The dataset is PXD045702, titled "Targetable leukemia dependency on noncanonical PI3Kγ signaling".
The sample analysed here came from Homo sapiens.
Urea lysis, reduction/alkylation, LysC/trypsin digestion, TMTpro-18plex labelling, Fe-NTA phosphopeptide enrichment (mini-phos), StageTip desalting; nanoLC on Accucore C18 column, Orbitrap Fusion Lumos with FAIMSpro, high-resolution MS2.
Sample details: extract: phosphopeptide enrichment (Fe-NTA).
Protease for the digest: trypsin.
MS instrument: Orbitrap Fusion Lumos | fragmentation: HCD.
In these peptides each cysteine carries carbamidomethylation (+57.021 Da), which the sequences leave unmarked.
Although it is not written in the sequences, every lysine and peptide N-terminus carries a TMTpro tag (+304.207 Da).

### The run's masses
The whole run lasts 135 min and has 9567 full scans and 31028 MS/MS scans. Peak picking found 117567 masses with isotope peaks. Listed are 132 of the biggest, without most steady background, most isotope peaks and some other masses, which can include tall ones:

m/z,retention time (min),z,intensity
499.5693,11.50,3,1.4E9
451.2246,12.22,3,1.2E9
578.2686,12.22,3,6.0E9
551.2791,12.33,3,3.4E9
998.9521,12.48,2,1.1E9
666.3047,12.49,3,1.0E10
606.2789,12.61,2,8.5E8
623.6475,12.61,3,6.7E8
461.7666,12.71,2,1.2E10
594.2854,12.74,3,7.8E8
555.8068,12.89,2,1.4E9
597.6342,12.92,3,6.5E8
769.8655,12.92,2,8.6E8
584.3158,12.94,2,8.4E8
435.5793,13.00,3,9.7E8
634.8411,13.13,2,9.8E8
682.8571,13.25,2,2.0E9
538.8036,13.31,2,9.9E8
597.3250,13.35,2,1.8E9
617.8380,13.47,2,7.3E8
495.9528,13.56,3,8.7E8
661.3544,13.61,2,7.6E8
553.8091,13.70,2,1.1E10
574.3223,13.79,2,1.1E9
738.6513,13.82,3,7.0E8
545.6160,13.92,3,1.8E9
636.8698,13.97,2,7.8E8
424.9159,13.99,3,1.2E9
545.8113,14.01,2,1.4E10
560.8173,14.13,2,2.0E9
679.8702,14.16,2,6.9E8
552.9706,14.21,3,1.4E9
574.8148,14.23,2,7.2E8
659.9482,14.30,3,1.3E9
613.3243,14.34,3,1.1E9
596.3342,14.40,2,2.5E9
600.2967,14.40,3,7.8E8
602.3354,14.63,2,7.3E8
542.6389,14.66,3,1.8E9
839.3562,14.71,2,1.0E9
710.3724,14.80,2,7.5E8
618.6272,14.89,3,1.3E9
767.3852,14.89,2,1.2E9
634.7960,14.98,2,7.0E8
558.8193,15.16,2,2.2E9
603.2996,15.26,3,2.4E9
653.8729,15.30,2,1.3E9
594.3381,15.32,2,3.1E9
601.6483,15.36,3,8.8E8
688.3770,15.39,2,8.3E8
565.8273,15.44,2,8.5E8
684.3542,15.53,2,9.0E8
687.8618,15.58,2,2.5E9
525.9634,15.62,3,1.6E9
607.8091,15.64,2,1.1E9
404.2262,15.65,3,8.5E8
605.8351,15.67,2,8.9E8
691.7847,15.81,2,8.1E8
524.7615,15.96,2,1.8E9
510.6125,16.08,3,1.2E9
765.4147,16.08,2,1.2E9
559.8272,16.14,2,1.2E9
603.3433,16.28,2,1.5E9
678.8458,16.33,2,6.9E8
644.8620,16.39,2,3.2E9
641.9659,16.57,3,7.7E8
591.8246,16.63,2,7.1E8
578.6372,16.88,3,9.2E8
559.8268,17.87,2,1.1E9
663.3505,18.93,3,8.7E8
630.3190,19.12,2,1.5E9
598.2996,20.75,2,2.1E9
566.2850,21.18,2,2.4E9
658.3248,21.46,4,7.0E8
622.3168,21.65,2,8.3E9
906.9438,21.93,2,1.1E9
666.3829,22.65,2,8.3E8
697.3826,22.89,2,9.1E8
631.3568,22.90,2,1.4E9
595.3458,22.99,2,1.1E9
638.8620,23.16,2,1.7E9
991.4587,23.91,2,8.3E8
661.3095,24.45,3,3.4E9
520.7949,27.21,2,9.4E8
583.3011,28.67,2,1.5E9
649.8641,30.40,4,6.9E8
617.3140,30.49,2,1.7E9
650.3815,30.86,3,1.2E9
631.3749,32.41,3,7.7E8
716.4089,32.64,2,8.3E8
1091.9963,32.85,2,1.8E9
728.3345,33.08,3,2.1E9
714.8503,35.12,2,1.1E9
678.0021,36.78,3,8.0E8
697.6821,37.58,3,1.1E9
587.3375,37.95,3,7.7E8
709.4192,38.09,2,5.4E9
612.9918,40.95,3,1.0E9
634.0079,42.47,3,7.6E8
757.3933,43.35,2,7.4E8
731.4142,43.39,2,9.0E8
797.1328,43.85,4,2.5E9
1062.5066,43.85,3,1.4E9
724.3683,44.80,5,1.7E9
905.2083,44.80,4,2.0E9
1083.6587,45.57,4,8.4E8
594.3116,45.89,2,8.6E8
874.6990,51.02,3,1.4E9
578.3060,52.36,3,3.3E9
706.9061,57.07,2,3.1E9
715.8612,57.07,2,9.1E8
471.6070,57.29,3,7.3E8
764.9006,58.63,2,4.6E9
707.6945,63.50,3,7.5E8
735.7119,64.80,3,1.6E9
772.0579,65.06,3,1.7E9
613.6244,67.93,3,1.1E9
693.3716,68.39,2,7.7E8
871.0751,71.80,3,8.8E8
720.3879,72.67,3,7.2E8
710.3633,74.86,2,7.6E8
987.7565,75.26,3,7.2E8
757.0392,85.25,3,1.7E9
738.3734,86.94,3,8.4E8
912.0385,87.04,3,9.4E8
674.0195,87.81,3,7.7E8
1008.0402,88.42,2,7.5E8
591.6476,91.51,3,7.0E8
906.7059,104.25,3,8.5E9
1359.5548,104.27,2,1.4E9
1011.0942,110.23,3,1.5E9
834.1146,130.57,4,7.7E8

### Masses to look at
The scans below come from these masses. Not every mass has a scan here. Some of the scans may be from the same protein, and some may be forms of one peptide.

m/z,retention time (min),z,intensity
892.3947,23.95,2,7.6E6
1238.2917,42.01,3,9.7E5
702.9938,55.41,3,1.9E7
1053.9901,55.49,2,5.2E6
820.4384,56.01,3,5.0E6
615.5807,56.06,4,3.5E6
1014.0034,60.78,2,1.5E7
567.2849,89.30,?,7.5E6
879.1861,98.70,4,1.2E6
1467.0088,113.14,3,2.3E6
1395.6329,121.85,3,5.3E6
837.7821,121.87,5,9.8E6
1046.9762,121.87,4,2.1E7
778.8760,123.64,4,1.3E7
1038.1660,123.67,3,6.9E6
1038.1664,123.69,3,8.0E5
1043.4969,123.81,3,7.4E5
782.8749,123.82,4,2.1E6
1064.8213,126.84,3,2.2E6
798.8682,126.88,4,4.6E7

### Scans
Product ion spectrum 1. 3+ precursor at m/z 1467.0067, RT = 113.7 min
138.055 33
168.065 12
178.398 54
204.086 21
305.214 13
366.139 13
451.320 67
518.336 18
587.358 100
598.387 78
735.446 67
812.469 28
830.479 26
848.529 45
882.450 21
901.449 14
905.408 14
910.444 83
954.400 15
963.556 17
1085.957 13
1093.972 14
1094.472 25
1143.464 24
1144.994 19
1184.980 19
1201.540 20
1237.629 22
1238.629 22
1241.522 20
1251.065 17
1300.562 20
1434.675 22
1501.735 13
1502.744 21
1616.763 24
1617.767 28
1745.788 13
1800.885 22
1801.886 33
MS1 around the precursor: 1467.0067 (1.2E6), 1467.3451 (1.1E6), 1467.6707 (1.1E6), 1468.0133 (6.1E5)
Suggested sequence: GRS(ph)PQPPAEEDEDDFDDTLVAIDTYNCDLHFK picked at isotope +1 (probable, 90%)
Peaks accounted for: 305.214 -> whole tag; 451.320 -> y1; 518.336 -> b2; 587.358 -> b3-H3PO4; 598.387 -> y2; 735.446 -> y3; 812.469 -> b5-H3PO4; 848.529 -> y4; 882.450 -> a5; 905.408 -> b14-H3PO4++; 910.444 -> b5; 954.400 -> b14++; 963.556 -> y5; 1093.972 -> b17-H3PO4++; 1094.472 -> b17-H3PO4++ 13C; 1184.980 -> b18-NH3++; 1237.629 -> y7; 1238.629 -> y7 13C; 1241.522 -> b19-NH3++; 1501.735 -> y9; 1502.744 -> y9 13C; 1616.763 -> y10; 1617.767 -> y10 13C; 1800.885 -> y12; 1801.886 -> y12 13C

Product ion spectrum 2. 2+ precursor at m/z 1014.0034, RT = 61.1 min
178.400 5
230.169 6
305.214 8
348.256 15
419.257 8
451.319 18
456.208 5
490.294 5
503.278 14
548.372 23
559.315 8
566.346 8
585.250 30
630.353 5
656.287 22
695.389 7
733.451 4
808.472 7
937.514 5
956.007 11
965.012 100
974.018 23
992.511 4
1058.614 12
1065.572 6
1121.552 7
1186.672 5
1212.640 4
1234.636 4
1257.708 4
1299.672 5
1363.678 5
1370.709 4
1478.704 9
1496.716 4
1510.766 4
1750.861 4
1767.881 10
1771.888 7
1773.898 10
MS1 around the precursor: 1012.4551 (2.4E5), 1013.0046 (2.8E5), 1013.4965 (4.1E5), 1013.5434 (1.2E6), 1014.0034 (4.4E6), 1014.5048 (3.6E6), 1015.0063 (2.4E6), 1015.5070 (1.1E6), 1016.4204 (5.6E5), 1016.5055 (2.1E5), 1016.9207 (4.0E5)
Suggested sequence: NAS(ph)ASFQELEDK (secure, 99%)
Peaks accounted for: 305.214 -> whole tag; 419.257 -> b1; 451.319 -> y1; 490.294 -> b2; 559.315 -> b3-H3PO4; 566.346 -> y2; 630.353 -> b4-H3PO4; 695.389 -> y3; 808.472 -> y4; 937.514 -> y5; 965.012 -> prec-H3PO4++; 992.511 -> b7-H3PO4; 1065.572 -> y6; 1121.552 -> b8-H3PO4; 1212.640 -> y7; 1234.636 -> b9-H3PO4; 1299.672 -> y8; 1363.678 -> b10-H3PO4; 1370.709 -> y9; 1478.704 -> b11-H3PO4; 1510.766 -> y11-H3PO4

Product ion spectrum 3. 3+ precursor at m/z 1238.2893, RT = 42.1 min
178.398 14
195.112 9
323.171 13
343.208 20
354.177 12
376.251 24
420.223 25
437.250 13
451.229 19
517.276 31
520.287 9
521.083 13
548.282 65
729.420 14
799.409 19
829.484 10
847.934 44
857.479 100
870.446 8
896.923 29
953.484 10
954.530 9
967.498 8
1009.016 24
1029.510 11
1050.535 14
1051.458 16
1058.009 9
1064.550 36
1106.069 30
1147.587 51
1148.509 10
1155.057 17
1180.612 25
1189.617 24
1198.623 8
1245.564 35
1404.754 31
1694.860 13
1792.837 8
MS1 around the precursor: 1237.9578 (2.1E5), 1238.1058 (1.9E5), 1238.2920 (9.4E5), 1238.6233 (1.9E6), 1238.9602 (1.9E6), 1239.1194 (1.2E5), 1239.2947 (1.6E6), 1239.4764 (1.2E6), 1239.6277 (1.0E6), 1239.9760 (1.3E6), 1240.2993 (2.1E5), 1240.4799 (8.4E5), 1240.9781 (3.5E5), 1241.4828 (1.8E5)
Suggested sequence: APQQQPPPQQPPPPQPPPQQPPPPPSYS(ph)PAR (favoured, 75%); alternatively APQQQPPPQQPPPPQPPPQQPPPPPS(ph)YSPAR (outside chance, 10%)
Too few site-determining ions to place the modification firmly.
Fragments explained for the leading candidate: 195.112 -> int(PP); 323.171 -> int(QPP); 343.208 -> y3; 354.177 -> int(PQQ); 376.251 -> b1; 420.223 -> int(QPPP); 451.229 -> int(QQPP); 517.276 -> int(PPPPQ); 548.282 -> int(PPPQQ); 729.420 -> b4; 799.409 -> y15-H3PO4++; 829.484 -> a5; 847.934 -> y16-H3PO4++; 857.479 -> b5; 896.923 -> y16++; 953.484 -> y9-H3PO4; 954.530 -> b6; 1009.016 -> y19-H3PO4++; 1050.535 -> y10-H3PO4; 1051.458 -> y9; 1058.009 -> y19++; 1106.069 -> y21-H3PO4++; 1147.587 -> y11-H3PO4; 1148.509 -> y10; 1155.057 -> y21++; 1245.564 -> y11; 1404.754 -> b10; 1694.860 -> y16-H3PO4; 1792.837 -> y16

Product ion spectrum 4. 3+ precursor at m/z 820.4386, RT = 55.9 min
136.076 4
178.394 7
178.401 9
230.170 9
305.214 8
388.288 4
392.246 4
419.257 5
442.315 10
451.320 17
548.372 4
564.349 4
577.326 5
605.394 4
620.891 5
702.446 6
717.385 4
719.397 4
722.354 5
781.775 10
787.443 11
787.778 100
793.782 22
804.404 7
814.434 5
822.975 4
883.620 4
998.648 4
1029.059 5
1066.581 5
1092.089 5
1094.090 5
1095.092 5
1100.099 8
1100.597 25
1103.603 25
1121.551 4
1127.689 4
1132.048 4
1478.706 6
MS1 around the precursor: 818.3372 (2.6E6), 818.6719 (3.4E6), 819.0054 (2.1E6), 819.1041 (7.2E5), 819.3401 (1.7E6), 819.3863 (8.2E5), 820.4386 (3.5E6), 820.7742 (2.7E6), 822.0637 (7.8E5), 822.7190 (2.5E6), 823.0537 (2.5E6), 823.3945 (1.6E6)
Against scan 2, this peptide measures about 432.30 Da heavier. Shared peaks include that scan's b1 and y1. Moved by the same mass: that scan's y2 to 998.648 (y3 here), y3 to 1127.689 (y4 here).
Suggested sequence: NASAS(ph)FQELEDKK (secure, 98%)
Peaks accounted for: 305.214 -> whole tag; 419.257 -> b1; 442.315 -> y2++; 451.320 -> y1; 564.349 -> y4++; 577.326 -> b3; 620.891 -> y5++; 717.385 -> b5-H3PO4; 787.778 -> prec-H3PO4+++; 814.434 -> prec-H2O+++; 822.975 -> y8++; 883.620 -> y2; 998.648 -> y3; 1121.551 -> b8-H3PO4; 1127.689 -> y4; 1478.706 -> b11-H3PO4

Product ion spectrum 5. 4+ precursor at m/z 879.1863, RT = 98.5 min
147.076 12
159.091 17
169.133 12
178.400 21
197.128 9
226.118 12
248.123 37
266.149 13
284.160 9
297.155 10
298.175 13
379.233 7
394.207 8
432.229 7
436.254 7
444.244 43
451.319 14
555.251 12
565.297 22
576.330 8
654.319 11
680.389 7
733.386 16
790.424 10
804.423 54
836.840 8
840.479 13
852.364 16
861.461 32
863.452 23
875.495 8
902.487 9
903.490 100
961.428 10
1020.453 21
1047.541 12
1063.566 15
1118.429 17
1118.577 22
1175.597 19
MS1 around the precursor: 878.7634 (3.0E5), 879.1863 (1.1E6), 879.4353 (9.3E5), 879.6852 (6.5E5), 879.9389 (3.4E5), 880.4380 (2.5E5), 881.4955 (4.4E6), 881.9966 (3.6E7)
Suggested sequence: MEPAAVPPQAMNSGS(ph)PAPQSNQVPVSLPVTQ (uncertain, 60%); alternatively MEPAAVPPQAMNSGSPAPQS(ph)NQVPVSLPVTQ (outside chance, 15%); alternatively MEPAAVPPQAMNS(ph)GSPAPQSNQVPVSLPVTQ (outside chance, 15%)
Too few site-determining ions to place the modification firmly.
Fragments explained for the leading candidate: 147.076 -> y1; 169.133 -> int(VP-CO); 197.128 -> int(VP); 226.118 -> int(PQ); 248.123 -> y2; 266.149 -> int(PAP); 284.160 -> int(PVS); 297.155 -> int(PQA); 298.175 -> int(SLP); 394.207 -> int(PPQA); 436.254 -> b1; 444.244 -> y4; 555.251 -> int(PQSNQ); 565.297 -> b2; 654.319 -> int(PQSNQV); 733.386 -> b4; 804.423 -> b5; 840.479 -> y8; 875.495 -> a6; 903.490 -> b6

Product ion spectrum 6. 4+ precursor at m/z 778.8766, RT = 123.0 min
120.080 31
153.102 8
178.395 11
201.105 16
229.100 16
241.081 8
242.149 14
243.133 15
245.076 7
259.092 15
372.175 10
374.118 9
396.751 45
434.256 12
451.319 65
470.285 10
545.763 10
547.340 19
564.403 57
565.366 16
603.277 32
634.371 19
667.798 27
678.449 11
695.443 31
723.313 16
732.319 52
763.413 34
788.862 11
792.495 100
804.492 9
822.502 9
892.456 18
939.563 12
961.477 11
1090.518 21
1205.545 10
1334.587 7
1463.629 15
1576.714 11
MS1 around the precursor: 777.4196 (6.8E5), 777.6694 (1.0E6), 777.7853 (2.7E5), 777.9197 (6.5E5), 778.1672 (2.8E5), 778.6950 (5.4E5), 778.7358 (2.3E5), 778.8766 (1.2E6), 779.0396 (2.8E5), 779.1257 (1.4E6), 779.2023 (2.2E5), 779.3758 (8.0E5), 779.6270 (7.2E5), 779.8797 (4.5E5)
Suggested sequence: ELSEES(ph)EDEELQLEEFPMLK (secure, 99%)
Peaks accounted for: 120.080 -> imm F; 201.105 -> int(PM-CO); 229.100 -> int(PM); 241.081 -> int(EE-H2O); 242.149 -> int(LQ); 243.133 -> int(EL); 245.076 -> int(ED); 259.092 -> int(EE); 372.175 -> int(EEL); 374.118 -> int(EDE); 396.751 -> y4++; 434.256 -> b1; 451.319 -> y1; 470.285 -> y5++; 547.340 -> b2; 564.403 -> y2; 634.371 -> b3; 695.443 -> y3; 763.413 -> b4; 792.495 -> y4; 892.456 -> b5; 939.563 -> y5; 961.477 -> b6-H3PO4; 1090.518 -> b7-H3PO4; 1205.545 -> b8-H3PO4; 1334.587 -> b9-H3PO4; 1463.629 -> b10-H3PO4; 1576.714 -> b11-H3PO4

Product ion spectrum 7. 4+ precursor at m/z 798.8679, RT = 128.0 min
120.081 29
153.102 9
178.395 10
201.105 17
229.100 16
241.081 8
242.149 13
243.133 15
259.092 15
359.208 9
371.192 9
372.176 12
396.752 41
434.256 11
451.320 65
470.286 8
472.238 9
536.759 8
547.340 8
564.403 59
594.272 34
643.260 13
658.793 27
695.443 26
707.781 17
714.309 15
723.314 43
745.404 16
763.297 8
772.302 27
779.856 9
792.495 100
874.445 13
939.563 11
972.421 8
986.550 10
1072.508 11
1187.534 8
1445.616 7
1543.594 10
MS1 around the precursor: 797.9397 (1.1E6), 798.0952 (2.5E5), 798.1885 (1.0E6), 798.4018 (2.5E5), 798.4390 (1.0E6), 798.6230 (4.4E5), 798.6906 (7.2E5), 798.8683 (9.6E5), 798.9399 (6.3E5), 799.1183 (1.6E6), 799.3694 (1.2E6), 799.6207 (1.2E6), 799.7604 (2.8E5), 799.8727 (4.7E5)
Compared with scan 6, the neutral mass is about 79.97 Da heavier. Shared peaks include that scan's b2, y1, y2, y3, y4, y4++, y5 and y5++. Shifted by that mass: scan 6's b5 to 972.421.
Suggested sequence: ELS(ph)EES(ph)EDEELQLEEFPMLK (secure, 99%)
Peaks accounted for: 120.081 -> imm F; 201.105 -> int(PM-CO); 229.100 -> int(PM); 241.081 -> int(EE-H2O); 242.149 -> int(LQ); 243.133 -> int(EL); 259.092 -> int(EE); 371.192 -> int(ELQ); 372.176 -> int(EEL); 396.752 -> y4++; 434.256 -> b1; 451.320 -> y1; 470.286 -> y5++; 547.340 -> b2; 564.403 -> y2; 695.443 -> y3; 745.404 -> b4-H3PO4; 792.495 -> y4; 874.445 -> b5-H3PO4; 939.563 -> y5; 972.421 -> b5; 1543.594 -> b10-H3PO4

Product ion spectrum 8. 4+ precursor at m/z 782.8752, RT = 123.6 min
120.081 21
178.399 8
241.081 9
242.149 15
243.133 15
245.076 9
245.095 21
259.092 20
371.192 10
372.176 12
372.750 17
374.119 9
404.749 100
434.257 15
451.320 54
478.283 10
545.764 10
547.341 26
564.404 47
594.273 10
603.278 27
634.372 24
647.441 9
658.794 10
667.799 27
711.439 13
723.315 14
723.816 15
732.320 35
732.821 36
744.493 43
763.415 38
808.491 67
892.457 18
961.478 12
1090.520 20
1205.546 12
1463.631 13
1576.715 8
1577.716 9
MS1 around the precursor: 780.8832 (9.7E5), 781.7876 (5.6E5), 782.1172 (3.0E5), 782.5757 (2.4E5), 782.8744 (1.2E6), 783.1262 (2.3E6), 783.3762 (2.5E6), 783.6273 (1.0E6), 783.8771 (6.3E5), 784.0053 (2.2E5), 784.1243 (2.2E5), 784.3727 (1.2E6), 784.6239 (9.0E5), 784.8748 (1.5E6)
Compared with scan 6, the neutral mass is about 15.99 Da heavier. The peaks in common include scan 6's b1, b2, b3, b4, b5, y1 and y2. Moved by the same mass, divided by the ion's charge: that scan's y3 to 711.439, y4 to 808.491, y4++ to 404.749, y5++ to 478.283.
Suggested sequence: ELSEES(ph)EDEELQLEEFPM(ox)LK (secure, 99%)
Peaks accounted for: 120.081 -> imm F; 241.081 -> int(EE-H2O); 242.149 -> int(LQ); 243.133 -> int(EL); 245.076 -> int(ED); 245.095 -> int(PM(ox)); 259.092 -> int(EE); 371.192 -> int(ELQ); 372.176 -> int(EEL); 372.750 -> y4-CH4SO++; 374.119 -> int(EDE); 404.749 -> y4++; 434.257 -> b1; 451.320 -> y1; 478.283 -> y5++; 547.341 -> b2; 564.404 -> y2; 634.372 -> b3; 647.441 -> y3-CH4SO; 711.439 -> y3; 744.493 -> y4-CH4SO; 763.415 -> b4; 808.491 -> y4; 892.457 -> b5; 961.478 -> b6-H3PO4; 1090.520 -> b7-H3PO4; 1205.546 -> b8-H3PO4; 1463.631 -> b10-H3PO4; 1576.715 -> b11-H3PO4; 1577.716 -> b11-H3PO4 13C

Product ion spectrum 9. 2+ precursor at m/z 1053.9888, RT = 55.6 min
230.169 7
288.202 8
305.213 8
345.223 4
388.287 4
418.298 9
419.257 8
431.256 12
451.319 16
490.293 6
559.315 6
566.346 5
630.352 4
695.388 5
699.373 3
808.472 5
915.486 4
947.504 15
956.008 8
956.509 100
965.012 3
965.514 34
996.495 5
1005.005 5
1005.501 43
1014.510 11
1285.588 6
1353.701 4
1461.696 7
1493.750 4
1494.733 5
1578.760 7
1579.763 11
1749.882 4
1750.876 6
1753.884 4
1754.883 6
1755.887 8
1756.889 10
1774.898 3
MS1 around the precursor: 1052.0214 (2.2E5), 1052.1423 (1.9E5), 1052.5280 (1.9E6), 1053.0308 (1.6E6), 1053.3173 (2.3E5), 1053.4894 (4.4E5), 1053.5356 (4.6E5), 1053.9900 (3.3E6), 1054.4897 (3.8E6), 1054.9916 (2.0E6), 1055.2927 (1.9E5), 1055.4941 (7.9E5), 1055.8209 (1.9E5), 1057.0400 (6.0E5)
Compared with scan 2, the neutral mass is about 79.97 Da heavier. The peaks in common include scan 2's b1, b2, y1, y2, y3 and y4.
Suggested sequence: NAS(ph)AS(ph)FQELEDK (probable, 90%)
Peaks accounted for: 305.213 -> whole tag; 419.257 -> b1; 451.319 -> y1; 490.293 -> b2; 559.315 -> b3-H3PO4; 566.346 -> y2; 630.352 -> b4-H3PO4; 695.388 -> y3; 808.472 -> y4

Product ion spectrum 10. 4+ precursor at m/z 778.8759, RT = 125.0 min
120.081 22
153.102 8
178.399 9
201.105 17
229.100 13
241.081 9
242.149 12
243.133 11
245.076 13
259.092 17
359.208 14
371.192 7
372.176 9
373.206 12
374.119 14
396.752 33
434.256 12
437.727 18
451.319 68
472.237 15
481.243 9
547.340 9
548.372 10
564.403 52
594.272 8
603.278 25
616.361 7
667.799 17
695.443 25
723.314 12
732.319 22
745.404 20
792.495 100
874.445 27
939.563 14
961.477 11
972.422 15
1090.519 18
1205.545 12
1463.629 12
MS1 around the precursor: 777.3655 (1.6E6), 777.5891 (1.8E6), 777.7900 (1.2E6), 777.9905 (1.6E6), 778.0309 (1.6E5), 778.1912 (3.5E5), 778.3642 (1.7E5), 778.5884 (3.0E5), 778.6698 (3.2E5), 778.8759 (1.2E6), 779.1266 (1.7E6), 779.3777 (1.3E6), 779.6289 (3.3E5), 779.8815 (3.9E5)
Same precursor as scan 6, but 2 min later. A modification may sit on another residue here, which would move the fragments between the two sites. Recurring here: that scan's b1, b2, y1, y2, y3, y4, y4++ and y5.
Suggested sequence: ELS(ph)EESEDEELQLEEFPMLK (secure, 99%)
Peaks accounted for: 120.081 -> imm F; 201.105 -> int(PM-CO); 229.100 -> int(PM); 241.081 -> int(EE-H2O); 242.149 -> int(LQ); 243.133 -> int(EL); 245.076 -> int(ED); 259.092 -> int(EE); 371.192 -> int(ELQ); 372.176 -> int(EEL); 374.119 -> int(EDE); 396.752 -> y4++; 434.256 -> b1; 451.319 -> y1; 547.340 -> b2; 564.403 -> y2; 616.361 -> b3-H3PO4; 695.443 -> y3; 745.404 -> b4-H3PO4; 792.495 -> y4; 874.445 -> b5-H3PO4; 939.563 -> y5; 961.477 -> b6-H3PO4; 972.422 -> b5; 1090.519 -> b7-H3PO4; 1205.545 -> b8-H3PO4; 1463.629 -> b10-H3PO4

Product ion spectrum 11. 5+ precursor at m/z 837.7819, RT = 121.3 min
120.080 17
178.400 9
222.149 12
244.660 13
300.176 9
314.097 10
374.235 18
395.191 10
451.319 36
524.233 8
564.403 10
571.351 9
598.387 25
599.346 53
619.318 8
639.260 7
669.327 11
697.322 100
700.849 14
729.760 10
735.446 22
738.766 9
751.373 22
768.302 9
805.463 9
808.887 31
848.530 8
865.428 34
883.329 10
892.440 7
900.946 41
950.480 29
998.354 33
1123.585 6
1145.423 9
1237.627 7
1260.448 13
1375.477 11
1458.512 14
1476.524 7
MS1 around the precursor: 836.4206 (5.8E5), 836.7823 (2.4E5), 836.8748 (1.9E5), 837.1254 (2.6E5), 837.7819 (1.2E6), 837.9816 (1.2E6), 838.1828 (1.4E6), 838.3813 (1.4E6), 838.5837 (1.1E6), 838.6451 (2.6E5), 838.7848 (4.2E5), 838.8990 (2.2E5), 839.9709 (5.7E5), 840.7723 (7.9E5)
Suggested sequence: S(ph)PQPPAEEDEDDFDDTLVAIDTYNCDLHFK (probable, 90%)
Peaks accounted for: 120.080 -> imm F; 395.191 -> int(PPAE); 451.319 -> y1; 524.233 -> int(PPAEE); 598.387 -> y2; 599.346 -> b3-H3PO4; 619.318 -> y7++; 639.260 -> int(PPAEED); 669.327 -> a3; 697.322 -> b3; 700.849 -> y8++; 735.446 -> y3; 751.373 -> y9++; 808.887 -> y10++; 848.530 -> y4; 865.428 -> y11++; 892.440 -> y12-NH3++; 900.946 -> y12++; 950.480 -> y13++; 1123.585 -> y6; 1237.627 -> y7

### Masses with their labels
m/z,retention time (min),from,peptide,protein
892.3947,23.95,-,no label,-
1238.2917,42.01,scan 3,APQQQPPPQQPPPPQPPPQQPPPPPSYS(ph)PAR (site uncertain),HNRNPUL1
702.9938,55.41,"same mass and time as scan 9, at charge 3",NAS(ph)AS(ph)FQELEDK,DNAJC2
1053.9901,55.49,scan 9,NAS(ph)AS(ph)FQELEDK,DNAJC2
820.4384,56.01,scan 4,NASAS(ph)FQELEDKK,DNAJC2
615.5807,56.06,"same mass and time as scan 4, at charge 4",NASAS(ph)FQELEDKK,DNAJC2
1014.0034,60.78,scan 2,NAS(ph)ASFQELEDK,DNAJC2
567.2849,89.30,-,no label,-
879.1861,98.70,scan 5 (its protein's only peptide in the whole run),MEPAAVPPQAMNSGS(ph)PAPQSNQVPVSLPVTQ (site uncertain),MED23 (rests on one peptide)
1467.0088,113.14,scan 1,GRS(ph)PQPPAEEDEDDFDDTLVAIDTYNCDLHFK picked at isotope +1,HNRNPUL1
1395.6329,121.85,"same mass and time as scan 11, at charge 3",S(ph)PQPPAEEDEDDFDDTLVAIDTYNCDLHFK,HNRNPUL1
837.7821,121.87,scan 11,S(ph)PQPPAEEDEDDFDDTLVAIDTYNCDLHFK,HNRNPUL1
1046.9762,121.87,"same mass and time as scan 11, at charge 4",S(ph)PQPPAEEDEDDFDDTLVAIDTYNCDLHFK,HNRNPUL1
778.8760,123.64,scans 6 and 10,ELSEES(ph)EDEELQLEEFPMLK,DNAJC2
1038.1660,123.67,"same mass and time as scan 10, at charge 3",ELS(ph)EESEDEELQLEEFPMLK,DNAJC2
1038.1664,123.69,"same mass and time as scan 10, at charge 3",ELS(ph)EESEDEELQLEEFPMLK,DNAJC2
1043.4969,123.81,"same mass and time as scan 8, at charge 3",ELSEES(ph)EDEELQLEEFPM(ox)LK,DNAJC2
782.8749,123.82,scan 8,ELSEES(ph)EDEELQLEEFPM(ox)LK,DNAJC2
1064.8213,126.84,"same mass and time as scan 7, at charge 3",ELS(ph)EES(ph)EDEELQLEEFPMLK,DNAJC2
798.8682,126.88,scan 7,ELS(ph)EES(ph)EDEELQLEEFPMLK,DNAJC2

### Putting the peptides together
- Scans 1, 3 and 11: 3 peptides of Heterogeneous nuclear ribonucleoprotein U-like protein 1 (HNRNPUL1, Q9BUJ2). These scans cover residues 192-223 and 691-721 of its 856 residues.
- Scans 2, 4, 6, 7, 8, 9 and 10: 3 peptides of DnaJ homolog subfamily C member 2 (DNAJC2, Q99543). These scans cover residues 45-77 of its 621 residues.